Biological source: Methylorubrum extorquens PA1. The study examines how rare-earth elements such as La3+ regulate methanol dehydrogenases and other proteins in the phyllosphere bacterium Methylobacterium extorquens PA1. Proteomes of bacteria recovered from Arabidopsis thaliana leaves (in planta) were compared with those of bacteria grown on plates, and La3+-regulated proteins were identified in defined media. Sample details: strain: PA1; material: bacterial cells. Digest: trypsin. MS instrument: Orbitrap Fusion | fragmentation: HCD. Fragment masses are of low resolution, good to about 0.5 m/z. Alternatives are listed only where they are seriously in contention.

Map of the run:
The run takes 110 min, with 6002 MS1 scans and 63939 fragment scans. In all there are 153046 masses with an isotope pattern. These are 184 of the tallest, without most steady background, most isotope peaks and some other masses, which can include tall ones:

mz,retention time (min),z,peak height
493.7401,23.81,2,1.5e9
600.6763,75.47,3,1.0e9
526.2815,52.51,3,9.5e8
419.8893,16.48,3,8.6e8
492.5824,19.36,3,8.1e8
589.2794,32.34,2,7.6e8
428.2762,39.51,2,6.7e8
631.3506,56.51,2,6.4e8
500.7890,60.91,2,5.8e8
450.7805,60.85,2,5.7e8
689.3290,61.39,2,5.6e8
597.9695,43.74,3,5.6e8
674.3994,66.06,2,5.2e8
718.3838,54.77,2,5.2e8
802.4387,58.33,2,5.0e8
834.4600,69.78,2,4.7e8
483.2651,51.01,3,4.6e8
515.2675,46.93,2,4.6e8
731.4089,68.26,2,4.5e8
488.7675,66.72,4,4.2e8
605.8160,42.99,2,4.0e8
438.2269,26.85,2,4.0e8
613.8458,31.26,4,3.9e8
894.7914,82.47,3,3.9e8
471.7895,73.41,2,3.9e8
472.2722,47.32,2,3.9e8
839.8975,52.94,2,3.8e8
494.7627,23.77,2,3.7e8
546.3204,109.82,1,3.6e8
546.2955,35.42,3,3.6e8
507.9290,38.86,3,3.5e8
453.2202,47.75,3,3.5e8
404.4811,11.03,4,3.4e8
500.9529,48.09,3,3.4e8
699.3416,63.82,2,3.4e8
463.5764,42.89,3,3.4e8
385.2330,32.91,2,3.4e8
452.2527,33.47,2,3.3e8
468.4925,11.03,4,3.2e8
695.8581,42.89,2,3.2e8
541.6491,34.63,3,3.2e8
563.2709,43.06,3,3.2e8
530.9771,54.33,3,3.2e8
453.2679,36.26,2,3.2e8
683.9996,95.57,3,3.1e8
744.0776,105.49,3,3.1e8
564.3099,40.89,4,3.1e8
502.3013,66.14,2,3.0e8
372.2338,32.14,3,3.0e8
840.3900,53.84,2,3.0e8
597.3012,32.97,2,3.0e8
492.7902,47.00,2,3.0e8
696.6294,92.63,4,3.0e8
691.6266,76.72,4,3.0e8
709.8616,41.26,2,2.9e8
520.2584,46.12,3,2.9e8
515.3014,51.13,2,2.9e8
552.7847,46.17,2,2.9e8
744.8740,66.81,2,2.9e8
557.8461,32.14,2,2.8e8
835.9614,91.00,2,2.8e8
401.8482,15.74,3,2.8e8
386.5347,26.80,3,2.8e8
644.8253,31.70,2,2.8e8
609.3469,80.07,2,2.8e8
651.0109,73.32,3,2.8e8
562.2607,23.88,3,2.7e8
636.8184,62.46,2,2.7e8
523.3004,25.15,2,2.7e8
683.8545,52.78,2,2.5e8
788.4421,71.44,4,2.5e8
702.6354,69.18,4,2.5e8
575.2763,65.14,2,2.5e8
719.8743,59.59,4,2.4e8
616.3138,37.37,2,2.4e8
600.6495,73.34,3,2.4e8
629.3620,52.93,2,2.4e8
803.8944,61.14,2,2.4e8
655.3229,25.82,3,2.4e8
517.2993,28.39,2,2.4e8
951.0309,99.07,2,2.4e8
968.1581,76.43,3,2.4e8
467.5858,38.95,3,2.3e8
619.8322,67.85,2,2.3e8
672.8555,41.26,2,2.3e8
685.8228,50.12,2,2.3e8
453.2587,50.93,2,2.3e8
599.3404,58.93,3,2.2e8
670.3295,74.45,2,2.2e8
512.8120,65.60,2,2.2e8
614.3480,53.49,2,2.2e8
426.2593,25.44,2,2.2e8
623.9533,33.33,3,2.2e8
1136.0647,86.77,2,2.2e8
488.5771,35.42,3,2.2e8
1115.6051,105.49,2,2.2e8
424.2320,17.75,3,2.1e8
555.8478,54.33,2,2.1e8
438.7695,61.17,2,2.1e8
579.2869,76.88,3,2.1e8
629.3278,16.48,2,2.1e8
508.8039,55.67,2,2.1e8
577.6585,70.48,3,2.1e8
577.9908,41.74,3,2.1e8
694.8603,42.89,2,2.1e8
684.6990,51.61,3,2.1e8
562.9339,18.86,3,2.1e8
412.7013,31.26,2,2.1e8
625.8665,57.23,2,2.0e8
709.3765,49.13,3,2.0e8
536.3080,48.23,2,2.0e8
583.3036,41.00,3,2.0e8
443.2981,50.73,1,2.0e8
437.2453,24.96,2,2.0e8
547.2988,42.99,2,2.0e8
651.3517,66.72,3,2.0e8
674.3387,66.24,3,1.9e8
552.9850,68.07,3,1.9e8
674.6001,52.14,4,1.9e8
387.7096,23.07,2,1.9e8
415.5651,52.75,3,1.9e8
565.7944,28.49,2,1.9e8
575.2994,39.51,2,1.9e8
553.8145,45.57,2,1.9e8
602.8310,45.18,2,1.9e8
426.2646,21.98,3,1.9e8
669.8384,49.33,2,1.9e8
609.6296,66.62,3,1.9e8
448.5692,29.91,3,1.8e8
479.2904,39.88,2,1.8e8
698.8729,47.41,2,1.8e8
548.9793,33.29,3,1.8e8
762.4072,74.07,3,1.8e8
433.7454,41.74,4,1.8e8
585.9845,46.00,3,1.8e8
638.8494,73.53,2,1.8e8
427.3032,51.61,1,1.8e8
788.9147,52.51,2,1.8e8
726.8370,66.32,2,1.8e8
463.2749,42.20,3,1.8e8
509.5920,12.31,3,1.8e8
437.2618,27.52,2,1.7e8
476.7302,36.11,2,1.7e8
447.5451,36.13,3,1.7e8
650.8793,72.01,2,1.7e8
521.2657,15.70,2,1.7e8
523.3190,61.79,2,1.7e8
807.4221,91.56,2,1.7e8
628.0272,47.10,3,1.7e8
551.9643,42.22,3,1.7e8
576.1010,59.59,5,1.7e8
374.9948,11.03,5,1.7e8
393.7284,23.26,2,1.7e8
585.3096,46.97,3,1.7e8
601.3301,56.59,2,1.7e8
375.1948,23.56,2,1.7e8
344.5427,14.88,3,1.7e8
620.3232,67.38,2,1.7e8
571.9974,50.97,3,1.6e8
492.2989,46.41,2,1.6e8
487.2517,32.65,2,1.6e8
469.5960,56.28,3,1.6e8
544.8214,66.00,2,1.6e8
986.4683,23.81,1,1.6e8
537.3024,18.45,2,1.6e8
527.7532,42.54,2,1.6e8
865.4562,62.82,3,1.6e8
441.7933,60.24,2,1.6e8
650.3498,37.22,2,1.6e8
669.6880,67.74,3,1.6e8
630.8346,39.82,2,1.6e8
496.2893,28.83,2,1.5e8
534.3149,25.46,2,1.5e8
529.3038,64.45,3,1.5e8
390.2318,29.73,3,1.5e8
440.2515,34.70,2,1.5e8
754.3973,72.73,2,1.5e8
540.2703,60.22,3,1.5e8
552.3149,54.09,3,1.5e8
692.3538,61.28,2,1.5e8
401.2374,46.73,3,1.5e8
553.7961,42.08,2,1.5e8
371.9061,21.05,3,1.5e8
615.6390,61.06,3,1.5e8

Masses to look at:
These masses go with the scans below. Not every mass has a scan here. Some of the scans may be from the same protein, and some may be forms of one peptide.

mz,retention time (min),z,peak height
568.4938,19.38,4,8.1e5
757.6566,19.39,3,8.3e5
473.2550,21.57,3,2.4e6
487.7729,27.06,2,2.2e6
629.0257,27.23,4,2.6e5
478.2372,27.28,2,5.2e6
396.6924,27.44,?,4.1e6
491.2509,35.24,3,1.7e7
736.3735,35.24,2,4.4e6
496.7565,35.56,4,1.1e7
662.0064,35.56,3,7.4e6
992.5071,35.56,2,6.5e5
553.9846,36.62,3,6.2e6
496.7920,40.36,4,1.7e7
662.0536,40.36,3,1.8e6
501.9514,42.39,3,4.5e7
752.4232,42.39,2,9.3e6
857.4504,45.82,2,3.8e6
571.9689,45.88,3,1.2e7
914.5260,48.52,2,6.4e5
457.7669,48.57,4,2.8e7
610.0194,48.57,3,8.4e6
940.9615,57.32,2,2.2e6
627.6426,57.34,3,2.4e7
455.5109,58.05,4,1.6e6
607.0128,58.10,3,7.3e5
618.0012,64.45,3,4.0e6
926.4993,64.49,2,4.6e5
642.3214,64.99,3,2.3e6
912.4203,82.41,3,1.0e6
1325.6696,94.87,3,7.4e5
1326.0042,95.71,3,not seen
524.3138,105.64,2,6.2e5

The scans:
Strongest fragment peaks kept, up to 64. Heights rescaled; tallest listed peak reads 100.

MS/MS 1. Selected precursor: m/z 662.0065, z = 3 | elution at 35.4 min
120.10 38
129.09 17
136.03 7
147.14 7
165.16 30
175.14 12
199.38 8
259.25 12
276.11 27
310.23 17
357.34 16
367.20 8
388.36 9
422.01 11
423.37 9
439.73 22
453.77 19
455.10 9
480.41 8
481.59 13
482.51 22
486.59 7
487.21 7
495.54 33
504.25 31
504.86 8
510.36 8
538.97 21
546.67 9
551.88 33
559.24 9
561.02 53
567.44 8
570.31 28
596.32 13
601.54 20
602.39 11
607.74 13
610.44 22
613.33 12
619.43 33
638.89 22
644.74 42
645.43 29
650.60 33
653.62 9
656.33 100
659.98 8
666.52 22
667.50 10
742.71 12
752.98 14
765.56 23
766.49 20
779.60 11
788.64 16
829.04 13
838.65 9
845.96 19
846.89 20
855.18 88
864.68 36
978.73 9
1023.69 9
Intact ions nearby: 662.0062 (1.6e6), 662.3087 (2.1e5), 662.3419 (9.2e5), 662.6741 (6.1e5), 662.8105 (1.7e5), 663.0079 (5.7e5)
Marked peaks: immonium F = 120.10 | immonium Y = 136.03 | y1+ = 147.14 | b2-NH3+ = 259.25 | b2+ = 276.11 | y2+ = 310.23 | y4+ = 480.41 | b10-H2O++ = 495.54 | b10++ = 504.25 | b5-NH3+ = 510.36 | b17+++ = 559.24 | b11++ = 561.02 | b12-H2O++ = 601.54 | b12++ = 610.44 | p-H2O+++ = 656.33 | b13++ = 659.98 | y6+ = 666.52 | y6+ isotope = 667.50 | b15++ = 752.98 | y7+ = 765.56 | b16-H2O++ = 779.60 | b16++ = 788.64 | y17++ = 855.18 | y8+ = 864.68
Potential peptides:
1. FQGGHNAGHTLVVGEAVYK | firm

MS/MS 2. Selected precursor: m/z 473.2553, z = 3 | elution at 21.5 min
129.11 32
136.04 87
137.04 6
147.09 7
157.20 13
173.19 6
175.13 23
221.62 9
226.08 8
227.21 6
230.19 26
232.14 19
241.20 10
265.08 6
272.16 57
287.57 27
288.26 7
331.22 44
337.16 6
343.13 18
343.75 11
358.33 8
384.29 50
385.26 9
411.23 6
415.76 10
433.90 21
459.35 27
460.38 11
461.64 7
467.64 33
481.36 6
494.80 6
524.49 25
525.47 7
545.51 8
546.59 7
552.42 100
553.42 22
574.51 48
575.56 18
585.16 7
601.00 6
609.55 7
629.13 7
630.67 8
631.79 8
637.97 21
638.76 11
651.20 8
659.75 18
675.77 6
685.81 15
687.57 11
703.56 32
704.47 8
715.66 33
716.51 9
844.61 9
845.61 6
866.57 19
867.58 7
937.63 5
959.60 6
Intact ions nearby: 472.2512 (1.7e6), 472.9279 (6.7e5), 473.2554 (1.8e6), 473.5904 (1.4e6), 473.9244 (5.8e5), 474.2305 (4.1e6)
Marked peaks: a1+ = 129.11 | immonium Y = 136.04 | y1-H2O+ = 157.20 | y1+ = 175.13 | y4++ = 230.19 | y2+ = 232.14 | b5++ = 241.20 | y3+ = 331.22 | b7++ = 358.33 | b4+ = 384.29 | b4+ isotope = 385.26 | y7++ = 433.90 | y4+ = 459.35 | y4+ isotope = 460.38 | p-H2O+++ = 467.64 | b5+ = 481.36 | b6+ = 552.42 | b6+ isotope = 553.42 | y5+ = 574.51 | y5+ isotope = 575.56 | y12++ = 631.79 | y6+ = 703.56 | y6+ isotope = 704.47 | b7+ = 715.66 | b7+ isotope = 716.51 | b8+ = 844.61 | b8+ isotope = 845.61 | y7+ = 866.57 | y7+ isotope = 867.58 | y8+ = 937.63 | b9+ = 959.60
Potential peptides:
1. RGIGPAYEDKVGR | firm

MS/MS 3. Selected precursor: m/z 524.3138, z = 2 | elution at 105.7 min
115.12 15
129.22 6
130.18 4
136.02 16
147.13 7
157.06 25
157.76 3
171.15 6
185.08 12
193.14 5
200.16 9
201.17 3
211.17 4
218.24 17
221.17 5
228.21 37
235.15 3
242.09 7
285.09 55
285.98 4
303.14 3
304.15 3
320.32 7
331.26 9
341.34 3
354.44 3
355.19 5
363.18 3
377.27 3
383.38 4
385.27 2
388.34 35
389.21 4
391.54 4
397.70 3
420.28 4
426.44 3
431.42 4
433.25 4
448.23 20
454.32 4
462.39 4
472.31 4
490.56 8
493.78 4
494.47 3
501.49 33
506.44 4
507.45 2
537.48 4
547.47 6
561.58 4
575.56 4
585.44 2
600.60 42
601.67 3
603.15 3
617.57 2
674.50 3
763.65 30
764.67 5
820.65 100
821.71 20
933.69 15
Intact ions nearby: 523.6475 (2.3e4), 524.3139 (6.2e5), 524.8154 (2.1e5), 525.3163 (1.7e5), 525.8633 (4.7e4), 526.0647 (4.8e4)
Marked peaks: b1+ = 115.12 | y1-H2O+ = 129.22 | immonium Y = 136.02 | y1+ = 147.13 | a2+ or y2-H2O+ = 200.16 | y2+ = 218.24 | b2+ = 228.21 | b3+ = 285.09 | y3+ = 331.26 | y4+ = 388.34 | y4+ isotope = 389.21 | a4+ = 420.28 | b4+ = 448.23 | y5+ = 501.49 | b5+ = 547.47 | y6+ = 600.60 | y6+ isotope = 601.67 | y7+ = 763.65 | y7+ isotope = 764.67 | y8+ = 820.65 | y8+ isotope = 821.71 | y9+ = 933.69
Potential peptides:
1. [Carbamyl]-AIGYVLGIAK | good

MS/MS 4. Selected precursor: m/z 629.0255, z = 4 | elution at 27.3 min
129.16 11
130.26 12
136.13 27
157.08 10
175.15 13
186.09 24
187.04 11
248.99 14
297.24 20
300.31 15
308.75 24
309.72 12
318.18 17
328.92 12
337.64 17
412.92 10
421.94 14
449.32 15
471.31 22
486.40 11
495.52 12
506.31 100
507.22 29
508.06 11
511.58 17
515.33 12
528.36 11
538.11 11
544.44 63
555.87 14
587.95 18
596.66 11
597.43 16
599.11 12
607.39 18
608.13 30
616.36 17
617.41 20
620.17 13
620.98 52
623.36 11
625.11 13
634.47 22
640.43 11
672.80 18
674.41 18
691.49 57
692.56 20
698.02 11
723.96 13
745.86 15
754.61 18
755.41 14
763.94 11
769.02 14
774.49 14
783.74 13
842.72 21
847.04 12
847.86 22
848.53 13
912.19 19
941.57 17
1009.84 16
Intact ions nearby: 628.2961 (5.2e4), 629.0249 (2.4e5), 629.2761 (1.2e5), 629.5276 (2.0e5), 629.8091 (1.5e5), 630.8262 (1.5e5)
Marked peaks: immonium Y = 136.13 | y1+ = 175.15 | y3+ = 449.32 | y4+ = 506.31 | y4+ isotope = 507.22 | b10++ or y5-H2O+ = 616.36 | y5-NH3+ = 617.41 | y5+ = 634.47 | y6-NH3+ = 674.41 | y6+ = 691.49 | y6+ isotope = 692.56 | b12++ or y13-H2O++ = 754.61 | b14++ = 847.86 | b15++ = 912.19
Potential peptides:
1. ELRDAC[Carbamidomethyl]ENKDIYGEEGQGNC[Carbamidomethyl]R | good

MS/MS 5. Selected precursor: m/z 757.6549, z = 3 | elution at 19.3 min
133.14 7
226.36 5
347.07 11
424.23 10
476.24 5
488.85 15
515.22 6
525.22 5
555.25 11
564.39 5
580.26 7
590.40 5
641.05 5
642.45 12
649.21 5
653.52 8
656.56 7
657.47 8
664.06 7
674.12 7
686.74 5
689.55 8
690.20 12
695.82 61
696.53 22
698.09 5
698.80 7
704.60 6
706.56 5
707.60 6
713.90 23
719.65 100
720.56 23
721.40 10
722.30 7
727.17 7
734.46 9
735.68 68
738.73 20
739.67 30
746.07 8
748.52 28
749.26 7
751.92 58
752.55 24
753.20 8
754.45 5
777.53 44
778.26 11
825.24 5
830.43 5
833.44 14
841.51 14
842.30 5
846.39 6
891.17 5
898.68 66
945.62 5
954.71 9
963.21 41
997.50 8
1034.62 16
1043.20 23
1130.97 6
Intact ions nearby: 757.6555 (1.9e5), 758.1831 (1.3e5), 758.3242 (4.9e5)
Marked peaks: b3+ = 347.07 | y7++ = 424.23 | b4+ = 476.24 | y8++ = 488.85 | b9++ = 555.25 | y16+++ = 642.45 | y17+++ = 695.82 | y18+++ or y12++ = 719.65 | p-H2O+++ = 751.92 | y13++ = 777.53 | y7-NH3+ = 830.43 | b7+ = 833.44 | y14++ = 841.51 | y15++ = 898.68 | y16++ = 963.21 | y17++ = 1043.20
Potential peptides:
1. DAC[Carbamidomethyl]ENKDIYGEEGQGNC[Carbamidomethyl]RR | firm

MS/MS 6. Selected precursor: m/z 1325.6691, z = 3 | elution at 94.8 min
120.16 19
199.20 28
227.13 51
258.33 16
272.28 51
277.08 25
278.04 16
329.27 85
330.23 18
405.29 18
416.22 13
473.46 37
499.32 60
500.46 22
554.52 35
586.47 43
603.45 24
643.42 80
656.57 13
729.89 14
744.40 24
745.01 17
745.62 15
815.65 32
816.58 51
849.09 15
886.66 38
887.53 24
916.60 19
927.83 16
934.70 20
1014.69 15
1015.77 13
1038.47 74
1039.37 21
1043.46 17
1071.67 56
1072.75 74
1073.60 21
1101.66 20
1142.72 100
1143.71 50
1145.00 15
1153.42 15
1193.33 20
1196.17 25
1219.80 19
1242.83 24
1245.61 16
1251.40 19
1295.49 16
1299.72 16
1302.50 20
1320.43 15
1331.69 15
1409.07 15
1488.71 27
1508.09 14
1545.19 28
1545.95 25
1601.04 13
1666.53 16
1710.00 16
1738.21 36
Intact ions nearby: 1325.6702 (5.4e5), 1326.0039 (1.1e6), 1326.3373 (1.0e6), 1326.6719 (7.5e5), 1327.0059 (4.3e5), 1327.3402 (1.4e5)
Marked peaks: immonium F = 120.16 | a2+ = 199.20 | b2+ = 227.13 | y2+ = 272.28 | y3+ = 329.27 | y5+ = 499.32 | y5+ isotope = 500.46 | y6+ = 586.47 | a6+ = 603.45 | y7+ = 643.42 | y8+ = 744.40 | y9+ = 815.65 | b8+ = 816.58 | y10+ = 886.66 | y11+ = 1014.69 | y22++ = 1038.47 | y12+ = 1071.67 | y13+ = 1142.72 | y13+ isotope = 1143.71 | b24-H2O++ = 1251.40 | y30++ = 1488.71 | y31++ or b30++ = 1545.19 | a17+ = 1710.00
Potential peptides:
1. ILFEGAQGALLDVDHGTYPFVTSSNTVAGQAATGSGLGPR | good

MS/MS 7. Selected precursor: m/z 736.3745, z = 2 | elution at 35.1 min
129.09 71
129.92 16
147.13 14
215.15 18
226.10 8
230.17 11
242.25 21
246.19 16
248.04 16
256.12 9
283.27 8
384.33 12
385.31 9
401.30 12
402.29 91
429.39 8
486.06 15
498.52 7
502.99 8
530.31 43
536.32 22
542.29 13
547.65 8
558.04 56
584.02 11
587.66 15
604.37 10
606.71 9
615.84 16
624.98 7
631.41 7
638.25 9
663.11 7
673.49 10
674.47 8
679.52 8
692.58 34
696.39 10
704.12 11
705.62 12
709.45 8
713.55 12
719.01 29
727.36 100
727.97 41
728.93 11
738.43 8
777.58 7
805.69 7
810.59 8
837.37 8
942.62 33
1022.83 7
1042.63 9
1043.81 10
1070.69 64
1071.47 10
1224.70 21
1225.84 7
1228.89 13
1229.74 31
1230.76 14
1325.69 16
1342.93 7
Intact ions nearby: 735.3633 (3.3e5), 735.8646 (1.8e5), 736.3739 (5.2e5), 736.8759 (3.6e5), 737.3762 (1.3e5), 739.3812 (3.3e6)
Marked peaks: y1-H2O+ = 129.09 | y1+ = 147.13 | a2+ = 215.15 | b2-NH3+ = 226.10 | y2-H2O+ = 230.17 | y2+ = 248.04 | y4-H2O+ = 384.33 | a4+ = 401.30 | y4+ = 402.29 | b4+ = 429.39 | y6+ = 530.31 | b5+ = 542.29 | y11++ = 558.04 | y13-H2O++ = 663.11 | p-H2O++ = 727.36 | b7-NH3+ = 810.59 | b8+ = 942.62 | y10+ = 1043.81 | b10+ = 1070.69 | b12+ = 1224.70 | b12+ isotope = 1225.84 | y12+ = 1229.74 | y12+ isotope = 1230.76 | b13+ = 1325.69 | y13+ = 1342.93
Potential peptides:
1. ELDALREDGAPGTK | firm

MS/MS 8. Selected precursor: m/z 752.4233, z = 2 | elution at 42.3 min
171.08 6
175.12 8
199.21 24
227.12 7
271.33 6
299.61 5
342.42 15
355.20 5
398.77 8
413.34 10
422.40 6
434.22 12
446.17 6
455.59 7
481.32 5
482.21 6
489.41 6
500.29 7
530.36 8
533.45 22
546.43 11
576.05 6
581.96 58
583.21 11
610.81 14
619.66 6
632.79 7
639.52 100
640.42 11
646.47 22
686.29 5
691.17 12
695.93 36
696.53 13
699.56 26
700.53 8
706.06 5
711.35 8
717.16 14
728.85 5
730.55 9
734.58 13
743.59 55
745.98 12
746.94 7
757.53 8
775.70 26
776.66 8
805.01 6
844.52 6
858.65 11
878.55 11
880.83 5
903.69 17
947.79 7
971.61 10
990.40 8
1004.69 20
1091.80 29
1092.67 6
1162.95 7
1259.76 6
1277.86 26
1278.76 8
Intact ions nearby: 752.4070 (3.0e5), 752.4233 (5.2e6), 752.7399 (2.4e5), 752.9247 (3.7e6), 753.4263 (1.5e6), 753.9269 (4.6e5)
Marked peaks: a2+ = 199.21 | b3+ = 342.42 | b4+ = 413.34 | b5+ = 500.29 | y5+ = 533.45 | y10++ = 546.43 | y11++ = 581.96 | y12++ = 639.52 | y6+ = 646.47 | y13++ = 695.93 | p-H2O++ = 743.59 | y7-H2O+ = 757.53 | y7+ = 775.70 | y7+ isotope = 776.66 | b8+ = 858.65 | y8+ = 903.69 | b9+ = 971.61 | y9+ = 1004.69 | y10+ = 1091.80 | y10+ isotope = 1092.67 | y11+ = 1162.95 | y12-H2O+ = 1259.76 | y12+ = 1277.86 | y12+ isotope = 1278.76
Potential peptides:
1. ILDASTKEIVSTAR | firm

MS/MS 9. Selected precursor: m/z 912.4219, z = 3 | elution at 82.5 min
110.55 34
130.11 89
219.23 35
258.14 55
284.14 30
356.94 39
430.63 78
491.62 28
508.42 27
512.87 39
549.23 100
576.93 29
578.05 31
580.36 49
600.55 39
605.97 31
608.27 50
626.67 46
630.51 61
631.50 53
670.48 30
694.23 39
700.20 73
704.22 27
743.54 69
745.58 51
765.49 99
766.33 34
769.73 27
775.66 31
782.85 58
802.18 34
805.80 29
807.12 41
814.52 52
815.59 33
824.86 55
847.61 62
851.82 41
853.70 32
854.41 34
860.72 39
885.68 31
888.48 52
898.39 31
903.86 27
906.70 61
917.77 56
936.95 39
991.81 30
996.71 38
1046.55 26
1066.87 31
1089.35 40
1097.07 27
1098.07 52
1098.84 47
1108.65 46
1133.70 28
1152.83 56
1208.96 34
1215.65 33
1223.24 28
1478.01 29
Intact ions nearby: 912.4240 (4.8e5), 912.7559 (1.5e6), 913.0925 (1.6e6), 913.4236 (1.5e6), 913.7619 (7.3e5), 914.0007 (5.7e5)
Marked peaks: none made
Potential peptides: none found

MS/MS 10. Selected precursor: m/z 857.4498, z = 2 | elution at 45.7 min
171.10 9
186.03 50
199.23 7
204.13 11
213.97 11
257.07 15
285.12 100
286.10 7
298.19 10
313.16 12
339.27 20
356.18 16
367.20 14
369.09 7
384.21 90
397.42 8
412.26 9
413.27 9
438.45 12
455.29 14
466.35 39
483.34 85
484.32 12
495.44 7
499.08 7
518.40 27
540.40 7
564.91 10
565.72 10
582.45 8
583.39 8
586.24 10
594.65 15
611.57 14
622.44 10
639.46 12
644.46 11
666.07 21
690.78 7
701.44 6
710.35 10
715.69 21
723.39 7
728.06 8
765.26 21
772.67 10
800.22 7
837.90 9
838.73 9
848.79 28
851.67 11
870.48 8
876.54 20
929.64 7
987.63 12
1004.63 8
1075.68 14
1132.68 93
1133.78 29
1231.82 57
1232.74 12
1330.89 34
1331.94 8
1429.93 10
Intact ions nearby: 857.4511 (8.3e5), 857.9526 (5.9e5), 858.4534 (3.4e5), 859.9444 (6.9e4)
Marked peaks: b2+ = 186.03 | y2+ = 204.13 | a3+ = 257.07 | b3+ = 285.12 | a4+ = 356.18 | b4-NH3+ = 367.20 | b4+ = 384.21 | a5+ = 455.29 | b5-NH3+ = 466.35 | b5+ = 483.34 | b5+ isotope = 484.32 | y5+ = 518.40 | b6+ = 582.45 | a7+ = 611.57 | b7-NH3+ = 622.44 | b7+ = 639.46 | y13++ = 666.07 | b8+ = 710.35 | y14++ = 715.69 | y15++ = 765.26 | b9+ = 838.73 | p-H2O++ = 848.79 | y8+ = 876.54 | y9-NH3+ = 987.63 | y9+ = 1004.63 | y10+ = 1075.68 | y11+ = 1132.68 | y11+ isotope = 1133.78 | y12+ = 1231.82 | y12+ isotope = 1232.74 | y13+ = 1330.89 | y13+ isotope = 1331.94 | y14+ = 1429.93
Potential peptides:
1. ANVVVVGAQWGDEGKGK | firm

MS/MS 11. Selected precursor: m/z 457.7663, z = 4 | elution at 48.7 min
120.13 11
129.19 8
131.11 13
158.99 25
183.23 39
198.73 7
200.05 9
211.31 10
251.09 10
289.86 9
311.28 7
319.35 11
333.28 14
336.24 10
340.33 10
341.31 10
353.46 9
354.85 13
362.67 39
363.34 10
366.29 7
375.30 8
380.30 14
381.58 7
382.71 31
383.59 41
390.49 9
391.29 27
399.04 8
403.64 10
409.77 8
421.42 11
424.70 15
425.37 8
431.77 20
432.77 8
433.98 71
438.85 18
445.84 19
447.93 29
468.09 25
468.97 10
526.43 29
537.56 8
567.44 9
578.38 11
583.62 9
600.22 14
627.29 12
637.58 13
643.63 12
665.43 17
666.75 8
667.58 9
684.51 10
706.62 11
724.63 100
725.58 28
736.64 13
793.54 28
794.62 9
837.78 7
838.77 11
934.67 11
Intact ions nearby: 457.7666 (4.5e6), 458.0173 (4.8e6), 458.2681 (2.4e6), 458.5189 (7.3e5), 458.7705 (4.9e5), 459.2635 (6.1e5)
Marked peaks: y1-H2O+ = 129.19 | a2+ = 131.11 | b2+ = 158.99 | b4-H2O+ = 340.33 | y6++ = 362.67 | b8++ = 391.29 | b9++ = 447.93 | y8++ = 468.09 | y4+ = 526.43 | y5+ or b6+ = 627.29 | b7+ = 684.51 | y6+ = 724.63 | y6+ isotope = 725.58 | y7+ = 837.78 | y8+ = 934.67
Potential peptides:
1. TGAQIRGPIPLPTHIEK | firm

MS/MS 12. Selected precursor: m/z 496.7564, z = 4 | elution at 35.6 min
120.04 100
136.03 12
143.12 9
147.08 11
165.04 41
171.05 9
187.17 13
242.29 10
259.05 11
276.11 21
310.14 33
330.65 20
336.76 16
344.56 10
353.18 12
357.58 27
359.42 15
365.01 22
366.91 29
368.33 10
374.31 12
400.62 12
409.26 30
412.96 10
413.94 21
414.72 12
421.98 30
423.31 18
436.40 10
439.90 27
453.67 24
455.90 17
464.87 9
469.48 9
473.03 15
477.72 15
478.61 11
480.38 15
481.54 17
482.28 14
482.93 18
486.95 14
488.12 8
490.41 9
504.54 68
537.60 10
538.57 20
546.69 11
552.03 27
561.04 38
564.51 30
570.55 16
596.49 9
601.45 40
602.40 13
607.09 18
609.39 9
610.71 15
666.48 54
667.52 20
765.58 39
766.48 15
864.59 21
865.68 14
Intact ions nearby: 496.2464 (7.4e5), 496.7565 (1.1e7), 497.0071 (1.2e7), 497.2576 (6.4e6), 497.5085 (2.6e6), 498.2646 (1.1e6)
Same neutral mass as scan 1, in a different charge state and at about the same time. The peaks in common include scan 1's b10++, b11++, y1+, y2+, y4+, y6+, y7+ and y8+.
Marked peaks: immonium F = 120.04 | immonium Y = 136.03 | y1+ = 147.08 | b2+ = 276.11 | y2+ = 310.14 | y3+ = 409.26 | y4+ = 480.38 | b10++ = 504.54 | b11++ = 561.04 | b12-H2O++ = 601.45 | y5+ = 609.39 | y6+ = 666.48 | y6+ isotope = 667.52 | y7+ = 765.58 | y7+ isotope = 766.48 | y8+ = 864.59 | y8+ isotope = 865.68
Potential peptides:
1. FQGGHNAGHTLVVGEAVYK | firm

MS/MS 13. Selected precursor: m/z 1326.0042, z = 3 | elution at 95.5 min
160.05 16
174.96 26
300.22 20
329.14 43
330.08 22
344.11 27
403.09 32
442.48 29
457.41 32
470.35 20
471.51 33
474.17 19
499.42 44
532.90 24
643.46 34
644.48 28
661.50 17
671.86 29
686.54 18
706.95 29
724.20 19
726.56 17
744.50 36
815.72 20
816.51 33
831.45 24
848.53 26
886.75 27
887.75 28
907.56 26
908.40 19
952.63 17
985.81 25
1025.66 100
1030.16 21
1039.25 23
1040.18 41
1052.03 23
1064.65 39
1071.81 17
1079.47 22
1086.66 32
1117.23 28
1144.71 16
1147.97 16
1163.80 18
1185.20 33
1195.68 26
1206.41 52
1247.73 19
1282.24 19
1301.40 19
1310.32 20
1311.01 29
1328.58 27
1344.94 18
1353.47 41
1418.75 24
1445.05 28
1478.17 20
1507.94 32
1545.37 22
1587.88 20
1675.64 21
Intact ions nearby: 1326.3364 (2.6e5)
Marked peaks: y3+ = 329.14 | y4+ = 442.48 | y5+ = 499.42 | y7+ = 643.46 | y15++ = 671.86 | y8-H2O+ = 726.56 | y8+ = 744.50 | b8+ = 816.51
Potential peptides:
1. ILFEGAQGALLDVDHGTYPFVTSSNTVAGQAATGSGLGPR isolated at M+1 | fair

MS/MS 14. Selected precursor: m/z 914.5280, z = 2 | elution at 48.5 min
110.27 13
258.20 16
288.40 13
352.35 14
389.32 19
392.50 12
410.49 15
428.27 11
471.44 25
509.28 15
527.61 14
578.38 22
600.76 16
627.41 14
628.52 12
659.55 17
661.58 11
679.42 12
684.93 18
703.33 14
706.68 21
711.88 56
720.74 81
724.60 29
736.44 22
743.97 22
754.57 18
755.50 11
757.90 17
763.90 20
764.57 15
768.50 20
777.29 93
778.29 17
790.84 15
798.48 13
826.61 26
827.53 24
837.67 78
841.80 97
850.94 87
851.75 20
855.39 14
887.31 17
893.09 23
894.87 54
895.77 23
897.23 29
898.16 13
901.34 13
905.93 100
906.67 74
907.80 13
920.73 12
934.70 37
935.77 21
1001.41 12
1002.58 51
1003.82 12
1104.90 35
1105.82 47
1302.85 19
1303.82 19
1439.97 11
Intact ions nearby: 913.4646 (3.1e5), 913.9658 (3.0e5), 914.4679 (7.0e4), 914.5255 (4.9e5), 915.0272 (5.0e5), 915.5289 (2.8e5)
The same neutral mass as scan 11, in a different charge state and at about the same time. The peaks in common include scan 11's y6+, y7+ and y8+.
Marked peaks: immonium H = 110.27 | y3+ = 389.32 | b5+ = 471.44 | y5+ or b6+ = 627.41 | b14++ = 720.74 | y6+ = 724.60 | b8-NH3+ = 764.57 | b15++ = 777.29 | y7+ = 837.67 | b16++ = 841.80 | b9+ = 894.87 | b9+ isotope = 895.77 | p-H2O++ = 905.93 | y8+ = 934.70 | y8+ isotope = 935.77 | b11+ = 1104.90 | b13+ = 1302.85 | b13+ isotope = 1303.82 | b14+ = 1439.97
Potential peptides:
1. TGAQIRGPIPLPTHIEK | firm

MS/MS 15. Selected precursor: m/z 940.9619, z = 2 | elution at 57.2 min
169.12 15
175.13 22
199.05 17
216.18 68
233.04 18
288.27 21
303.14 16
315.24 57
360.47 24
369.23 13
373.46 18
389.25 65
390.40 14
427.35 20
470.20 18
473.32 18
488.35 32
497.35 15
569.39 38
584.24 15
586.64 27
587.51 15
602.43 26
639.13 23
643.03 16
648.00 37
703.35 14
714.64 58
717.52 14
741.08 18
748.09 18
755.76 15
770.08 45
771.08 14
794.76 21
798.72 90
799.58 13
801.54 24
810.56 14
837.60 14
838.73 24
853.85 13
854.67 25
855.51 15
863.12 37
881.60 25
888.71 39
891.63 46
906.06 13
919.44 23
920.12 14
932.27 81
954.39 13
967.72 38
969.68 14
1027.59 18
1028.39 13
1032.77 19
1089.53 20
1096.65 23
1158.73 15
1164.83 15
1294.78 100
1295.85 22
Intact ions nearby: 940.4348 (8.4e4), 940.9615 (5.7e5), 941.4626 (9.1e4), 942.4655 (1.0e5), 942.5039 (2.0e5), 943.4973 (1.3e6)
Marked peaks: y1+ = 175.13 | y2+ = 303.14 | a4+ = 315.24 | y3+ = 360.47 | y4+ = 473.32 | b6-H2O+ = 569.39 | y5+ = 602.43 | y11++ = 648.00 | y6+ = 717.52 | y13++ = 770.08 | y14++ = 798.72 | y7-NH3+ = 837.60 | y7+ = 854.67 | y7+ isotope = 855.51 | y15++ = 863.12 | y16++ = 891.63 | p-H2O++ = 932.27 | y8+ = 967.72 | b10+ = 1027.59 | y9+ = 1096.65 | b11+ = 1164.83 | y11+ = 1294.78 | y11+ isotope = 1295.85
Potential peptides:
1. VGEGPFPTELHDEIGQR | firm

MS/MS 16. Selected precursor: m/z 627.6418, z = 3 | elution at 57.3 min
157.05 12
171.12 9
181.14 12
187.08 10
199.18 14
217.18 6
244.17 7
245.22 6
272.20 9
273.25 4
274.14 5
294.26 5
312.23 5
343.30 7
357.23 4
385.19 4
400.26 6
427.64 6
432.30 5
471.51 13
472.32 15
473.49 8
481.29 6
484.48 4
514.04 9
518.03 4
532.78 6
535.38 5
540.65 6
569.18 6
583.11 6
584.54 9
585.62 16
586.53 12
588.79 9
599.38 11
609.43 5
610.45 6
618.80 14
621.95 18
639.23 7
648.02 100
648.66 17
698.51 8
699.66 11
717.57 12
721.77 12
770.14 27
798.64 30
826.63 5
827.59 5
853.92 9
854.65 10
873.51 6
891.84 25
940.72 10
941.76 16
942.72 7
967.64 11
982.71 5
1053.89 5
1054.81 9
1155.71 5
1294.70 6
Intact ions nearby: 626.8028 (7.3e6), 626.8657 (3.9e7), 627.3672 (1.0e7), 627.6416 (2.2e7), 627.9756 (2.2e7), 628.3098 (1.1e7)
Same neutral mass as scan 15, in a different charge state and at about the same time. The peaks in common include scan 15's y6+, y8+, y11+, y11++, y13++, y14++ and y16++.
Marked peaks: b2+ or y1-H2O+ = 157.05 | y8++ = 484.48 | b11++ = 583.11 | y5-H2O+ = 584.54 | y10++ = 599.38 | p-H2O+++ = 621.95 | y11++ = 648.02 | y6+ = 717.57 | y12++ = 721.77 | y13++ = 770.14 | y14++ = 798.64 | b16++ or y15-H2O++ = 853.92 | y16++ = 891.84 | y8+ = 967.64 | y11+ = 1294.70
Potential peptides:
1. VGEGPFPTELHDEIGQR | firm

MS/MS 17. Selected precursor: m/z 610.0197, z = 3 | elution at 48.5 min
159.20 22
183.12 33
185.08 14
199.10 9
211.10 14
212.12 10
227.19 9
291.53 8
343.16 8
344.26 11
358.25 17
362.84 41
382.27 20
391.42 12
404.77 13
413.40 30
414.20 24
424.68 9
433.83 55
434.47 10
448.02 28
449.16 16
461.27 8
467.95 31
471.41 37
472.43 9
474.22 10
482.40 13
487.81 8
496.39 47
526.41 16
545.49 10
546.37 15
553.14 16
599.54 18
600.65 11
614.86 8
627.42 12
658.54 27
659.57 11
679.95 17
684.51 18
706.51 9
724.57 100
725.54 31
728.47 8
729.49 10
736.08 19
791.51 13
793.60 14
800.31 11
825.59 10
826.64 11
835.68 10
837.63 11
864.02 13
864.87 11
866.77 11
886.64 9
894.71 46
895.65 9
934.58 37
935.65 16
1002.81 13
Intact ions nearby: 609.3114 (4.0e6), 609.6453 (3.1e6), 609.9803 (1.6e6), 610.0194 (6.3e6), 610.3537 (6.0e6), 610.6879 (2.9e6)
The same neutral mass as scan 11, in a different charge state and at about the same time. Recurring here: scan 11's b8++, b9++, y4+, y6+, y6++, y7+, y8+ and y8++.
Marked peaks: b2+ = 159.20 | b4+ = 358.25 | y6++ = 362.84 | b8++ = 391.42 | b9++ = 448.02 | y8++ = 467.95 | b5+ = 471.41 | b5+ isotope = 472.43 | b10++ = 496.39 | y4+ = 526.41 | b11++ = 553.14 | y5+ or b6+ = 627.42 | b7+ = 684.51 | y6-H2O+ = 706.51 | y6+ = 724.57 | y6+ isotope = 725.54 | y13++ = 736.08 | y14++ = 800.31 | y15++ = 835.68 | y7+ = 837.63 | y16++ = 864.02 | b9+ = 894.71 | b9+ isotope = 895.65 | y8+ = 934.58 | y8+ isotope = 935.65
Potential peptides:
1. TGAQIRGPIPLPTHIEK | firm

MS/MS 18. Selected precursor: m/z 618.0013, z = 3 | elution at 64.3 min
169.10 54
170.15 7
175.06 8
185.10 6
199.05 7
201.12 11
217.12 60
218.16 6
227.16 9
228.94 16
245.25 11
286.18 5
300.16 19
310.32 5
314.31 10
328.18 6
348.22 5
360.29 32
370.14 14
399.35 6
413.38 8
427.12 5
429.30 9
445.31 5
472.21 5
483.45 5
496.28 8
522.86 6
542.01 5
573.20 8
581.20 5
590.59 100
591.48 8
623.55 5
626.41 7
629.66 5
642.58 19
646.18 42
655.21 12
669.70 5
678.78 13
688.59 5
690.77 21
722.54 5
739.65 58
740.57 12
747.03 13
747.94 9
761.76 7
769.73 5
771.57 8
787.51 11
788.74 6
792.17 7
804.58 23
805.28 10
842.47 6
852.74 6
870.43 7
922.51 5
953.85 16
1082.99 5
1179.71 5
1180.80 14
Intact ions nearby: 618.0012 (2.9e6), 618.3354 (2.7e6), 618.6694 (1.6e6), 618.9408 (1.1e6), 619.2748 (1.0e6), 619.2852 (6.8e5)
Marked peaks: b2+ = 245.25 | b3+ = 360.29 | y3-H2O+ = 399.35 | y7++ = 427.12 | y9++ = 542.01 | y10++ = 590.59 | y5+ = 642.58 | y11++ = 655.21 | y12++ = 690.77 | y6-NH3+ = 722.54 | y6+ = 739.65 | y6+ isotope = 740.57 | y13++ = 747.03 | y14++ = 804.58 | y7+ = 852.74 | y8+ = 953.85 | y10+ = 1179.71
Potential peptides:
1. LMDLAEPETLPPKIER | firm

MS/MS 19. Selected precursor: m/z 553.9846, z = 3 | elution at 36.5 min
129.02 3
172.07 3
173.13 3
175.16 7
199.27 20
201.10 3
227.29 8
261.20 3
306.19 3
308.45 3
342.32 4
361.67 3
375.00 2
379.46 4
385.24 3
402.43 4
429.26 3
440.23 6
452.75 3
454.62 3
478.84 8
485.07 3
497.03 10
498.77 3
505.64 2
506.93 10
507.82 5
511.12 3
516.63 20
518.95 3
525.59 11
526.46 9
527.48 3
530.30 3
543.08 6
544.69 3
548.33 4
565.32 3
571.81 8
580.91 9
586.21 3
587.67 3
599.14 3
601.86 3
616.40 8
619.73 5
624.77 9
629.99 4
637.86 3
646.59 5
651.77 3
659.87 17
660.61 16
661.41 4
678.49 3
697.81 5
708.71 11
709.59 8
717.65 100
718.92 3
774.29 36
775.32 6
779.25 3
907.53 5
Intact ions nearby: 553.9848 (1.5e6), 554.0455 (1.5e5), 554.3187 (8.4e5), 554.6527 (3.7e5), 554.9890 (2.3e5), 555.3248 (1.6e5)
Against scan 8, this peptide measures about 156.10 Da heavier. Shared peaks include that scan's b3+. Shifted by that mass, divided by the ion's charge: that scan's y10++ to 624.77 (y11++ here), y11++ to 659.87 (y12++ here), y12++ to 717.65 (y13++ here), y13++ to 774.29 (y14++ here).
Marked peaks: y1+ = 175.16 | a2+ = 199.27 | b2+ = 227.29 | b3+ = 342.32 | y13+++ = 478.84 | y14+++ = 516.63 | y9++ = 530.30 | y10++ = 580.91 | y11++ = 624.77 | b12++ = 629.99 | y12++ = 659.87 | y13-H2O++ or y13-NH3++ = 708.71 | y13++ = 717.65 | y14++ = 774.29
Potential peptides:
1. ILDASTKEIVSTARR | firm

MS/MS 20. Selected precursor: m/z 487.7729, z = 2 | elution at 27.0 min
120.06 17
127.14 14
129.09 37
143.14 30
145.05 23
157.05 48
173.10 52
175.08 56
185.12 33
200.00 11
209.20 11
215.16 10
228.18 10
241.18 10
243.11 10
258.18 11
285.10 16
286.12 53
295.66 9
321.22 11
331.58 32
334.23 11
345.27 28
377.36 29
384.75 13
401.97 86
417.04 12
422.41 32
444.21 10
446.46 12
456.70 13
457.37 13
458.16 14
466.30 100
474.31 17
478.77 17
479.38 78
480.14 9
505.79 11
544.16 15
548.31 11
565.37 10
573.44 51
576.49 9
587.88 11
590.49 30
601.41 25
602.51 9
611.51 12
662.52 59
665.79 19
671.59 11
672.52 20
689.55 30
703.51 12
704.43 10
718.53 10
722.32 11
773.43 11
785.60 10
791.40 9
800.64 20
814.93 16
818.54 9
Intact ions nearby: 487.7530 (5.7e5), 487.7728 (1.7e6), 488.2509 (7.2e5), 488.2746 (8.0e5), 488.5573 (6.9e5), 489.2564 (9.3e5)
Marked peaks: a1+ = 145.05 | b1+ = 173.10 | y1+ = 175.08 | a2+ = 258.18 | b2+ = 286.12 | y2+ = 331.58 | y7++ = 401.97 | p-H2O++ = 478.77 | b5+ = 573.44 | y5+ = 590.49 | y6+ = 689.55 | b7+ = 800.64
Potential peptides:
1. [Carbamyl]-EIVSTARR | good

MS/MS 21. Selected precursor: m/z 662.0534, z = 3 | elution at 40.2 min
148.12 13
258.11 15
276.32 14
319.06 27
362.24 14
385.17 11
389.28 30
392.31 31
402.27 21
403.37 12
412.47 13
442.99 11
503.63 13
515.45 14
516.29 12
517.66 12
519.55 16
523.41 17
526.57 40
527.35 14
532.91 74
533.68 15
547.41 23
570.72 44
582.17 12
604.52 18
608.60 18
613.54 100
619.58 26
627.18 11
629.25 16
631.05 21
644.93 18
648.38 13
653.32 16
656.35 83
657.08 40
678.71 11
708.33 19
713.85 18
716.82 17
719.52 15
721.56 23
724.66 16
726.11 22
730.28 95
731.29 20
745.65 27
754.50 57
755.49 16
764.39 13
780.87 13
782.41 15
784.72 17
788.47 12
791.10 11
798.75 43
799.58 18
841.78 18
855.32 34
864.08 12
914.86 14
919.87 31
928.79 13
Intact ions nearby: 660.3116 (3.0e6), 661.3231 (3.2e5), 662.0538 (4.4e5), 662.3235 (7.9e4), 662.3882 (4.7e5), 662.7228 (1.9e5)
Against scan 14, this peptide measures about 156.10 Da heavier. The peaks in common include that scan's y3+. Shifted by that mass, divided by the ion's charge: that scan's b14++ to 798.75 (b15++ here), b15++ to 855.32 (b16++ here), b16++ to 919.87 (b17++ here).
Marked peaks: y2+ = 276.32 | y3+ = 389.28 | b7++ = 392.31 | b15+++ = 532.91 | b17+++ = 613.54 | y5+ or b6+ = 627.18 | b12++ = 631.05 | p-H2O+++ = 656.35 | b14++ = 730.28 | b15++ = 798.75 | b16++ = 855.32 | y16++ = 864.08 | y17++ = 914.86 | b17++ = 919.87
Potential peptides:
1. RTGAQIRGPIPLPTHIEK | firm

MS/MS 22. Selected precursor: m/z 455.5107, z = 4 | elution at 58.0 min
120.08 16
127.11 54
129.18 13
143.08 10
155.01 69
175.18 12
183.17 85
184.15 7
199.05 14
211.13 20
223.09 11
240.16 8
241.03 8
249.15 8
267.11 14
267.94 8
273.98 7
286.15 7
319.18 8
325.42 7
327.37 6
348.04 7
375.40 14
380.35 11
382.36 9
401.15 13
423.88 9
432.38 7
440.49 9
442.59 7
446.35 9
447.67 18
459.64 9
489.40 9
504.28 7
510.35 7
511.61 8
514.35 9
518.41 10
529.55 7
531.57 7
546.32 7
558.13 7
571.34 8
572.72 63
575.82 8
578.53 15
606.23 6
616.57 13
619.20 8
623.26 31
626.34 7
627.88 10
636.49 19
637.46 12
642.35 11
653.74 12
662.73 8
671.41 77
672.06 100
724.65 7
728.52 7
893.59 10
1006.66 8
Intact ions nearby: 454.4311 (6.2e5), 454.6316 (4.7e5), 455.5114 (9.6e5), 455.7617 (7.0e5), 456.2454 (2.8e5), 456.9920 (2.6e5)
Marked peaks: immonium F = 120.08 | a2+ = 127.11 | b2+ = 155.01 | y1+ = 175.18 | b4++ = 183.17 | a3+ = 240.16 | y4+ = 489.40 | y9++ = 572.72 | y10++ = 623.26 | y5+ = 636.49 | y11++ = 671.41 | y7+ = 893.59 | y8+ = 1006.66
Potential peptides:
1. GPIPLPTHIEKFTVNR | firm

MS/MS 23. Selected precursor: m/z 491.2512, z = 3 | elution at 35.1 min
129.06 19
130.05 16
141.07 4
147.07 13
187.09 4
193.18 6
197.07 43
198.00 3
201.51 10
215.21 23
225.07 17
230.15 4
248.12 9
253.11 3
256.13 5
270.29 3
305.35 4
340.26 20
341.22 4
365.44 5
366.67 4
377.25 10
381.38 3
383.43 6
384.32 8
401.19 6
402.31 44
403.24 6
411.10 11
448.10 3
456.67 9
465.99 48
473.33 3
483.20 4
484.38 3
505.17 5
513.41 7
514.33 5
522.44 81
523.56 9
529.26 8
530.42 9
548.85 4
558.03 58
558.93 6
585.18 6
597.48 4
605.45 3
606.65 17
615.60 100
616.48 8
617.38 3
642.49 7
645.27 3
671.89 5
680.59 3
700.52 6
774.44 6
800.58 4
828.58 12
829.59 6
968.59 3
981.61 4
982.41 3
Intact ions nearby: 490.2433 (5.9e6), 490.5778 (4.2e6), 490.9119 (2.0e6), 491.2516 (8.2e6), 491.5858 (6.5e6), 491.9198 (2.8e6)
The same neutral mass as scan 7, in a different charge state and at about the same time. The peaks in common include scan 7's y1+, y2+, y4+, y6+ and y11++.
Marked peaks: y1-H2O+ = 129.06 | y1+ = 147.07 | y4++ = 201.51 | a2+ or b4++ = 215.21 | b2-H2O+ = 225.07 | y2-H2O+ = 230.15 | y2+ = 248.12 | b3-H2O+ = 340.26 | y4-H2O+ = 384.32 | y4+ = 402.31 | y4+ isotope = 403.24 | y9-H2O++ = 456.67 | y9++ = 465.99 | y5+ = 473.33 | y10++ = 522.44 | y6+ = 530.42 | y11++ = 558.03 | y12-H2O++ or y12-NH3++ = 606.65 | y12++ = 615.60 | y7+ = 645.27 | y13++ = 671.89 | y8+ = 774.44
Potential peptides:
1. ELDALREDGAPGTK | firm

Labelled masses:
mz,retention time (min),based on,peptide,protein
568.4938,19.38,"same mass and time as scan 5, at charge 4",DAC[Carbamidomethyl]ENKDIYGEEGQGNC[Carbamidomethyl]RR,Uncharacterized protein (A0A1S1P5I4)
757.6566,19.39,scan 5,DAC[Carbamidomethyl]ENKDIYGEEGQGNC[Carbamidomethyl]RR,Uncharacterized protein (A0A1S1P5I4)
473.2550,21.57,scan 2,RGIGPAYEDKVGR,purA
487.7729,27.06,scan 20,[Carbamyl]-EIVSTARR,rpsJ
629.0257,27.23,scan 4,ELRDAC[Carbamidomethyl]ENKDIYGEEGQGNC[Carbamidomethyl]R,Uncharacterized protein (A0A1S1P5I4)
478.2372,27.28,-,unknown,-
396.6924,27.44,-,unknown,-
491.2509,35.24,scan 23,ELDALREDGAPGTK,purA
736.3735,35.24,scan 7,ELDALREDGAPGTK,purA
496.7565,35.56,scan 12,FQGGHNAGHTLVVGEAVYK,purA
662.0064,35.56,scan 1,FQGGHNAGHTLVVGEAVYK,purA
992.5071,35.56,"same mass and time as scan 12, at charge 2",FQGGHNAGHTLVVGEAVYK,purA
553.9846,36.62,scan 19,ILDASTKEIVSTARR,rpsJ
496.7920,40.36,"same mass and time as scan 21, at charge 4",RTGAQIRGPIPLPTHIEK,rpsJ
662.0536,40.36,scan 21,RTGAQIRGPIPLPTHIEK,rpsJ
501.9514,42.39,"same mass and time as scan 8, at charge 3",ILDASTKEIVSTAR,rpsJ
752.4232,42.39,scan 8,ILDASTKEIVSTAR,rpsJ
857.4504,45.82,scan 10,ANVVVVGAQWGDEGKGK,purA
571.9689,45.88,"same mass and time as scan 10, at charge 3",ANVVVVGAQWGDEGKGK,purA
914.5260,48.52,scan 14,TGAQIRGPIPLPTHIEK,rpsJ
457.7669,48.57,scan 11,TGAQIRGPIPLPTHIEK,rpsJ
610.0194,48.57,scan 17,TGAQIRGPIPLPTHIEK,rpsJ
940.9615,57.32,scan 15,VGEGPFPTELHDEIGQR,purA
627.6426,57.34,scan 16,VGEGPFPTELHDEIGQR,purA
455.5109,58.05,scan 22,GPIPLPTHIEKFTVNR,rpsJ
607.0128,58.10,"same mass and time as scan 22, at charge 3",GPIPLPTHIEKFTVNR,rpsJ
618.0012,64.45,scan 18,LMDLAEPETLPPKIER,purA
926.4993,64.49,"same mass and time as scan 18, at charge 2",LMDLAEPETLPPKIER,purA
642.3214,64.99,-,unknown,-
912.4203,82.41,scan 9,unknown,-
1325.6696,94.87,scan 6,ILFEGAQGALLDVDHGTYPFVTSSNTVAGQAATGSGLGPR,purA
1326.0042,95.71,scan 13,ILFEGAQGALLDVDHGTYPFVTSSNTVAGQAATGSGLGPR isolated at M+1 (uncertain),"purA, if the peptide is right"
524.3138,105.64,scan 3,[Carbamyl]-AIGYVLGIAK,purA

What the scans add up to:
- Scans 1, 2, 3, 6, 7, 10, 12, 15, 16, 18 and 23: 8 peptides of Adenylosuccinate synthetase (purA, B7L289, Methylorubrum extorquens). These scans cover residues 2-18, 33-51, 113-126, 132-144, 149-164, 218-267 and 273-289 of its 430 residues. Scan 13 may belong here too.
- Scans 4 and 5: 2 peptides of Uncharacterized protein (BK022_09030, A0A1S1P5I4, Methylorubrum extorquens). These scans cover residues 56-77 of its 83 residues.
- Scans 8, 11, 14, 17, 19, 20, 21 and 22: 6 peptides of Small ribosomal subunit protein uS10 (rpsJ, A9W4Q0, Methylorubrum extorquens). These scans cover residues 17-53 of its 102 residues.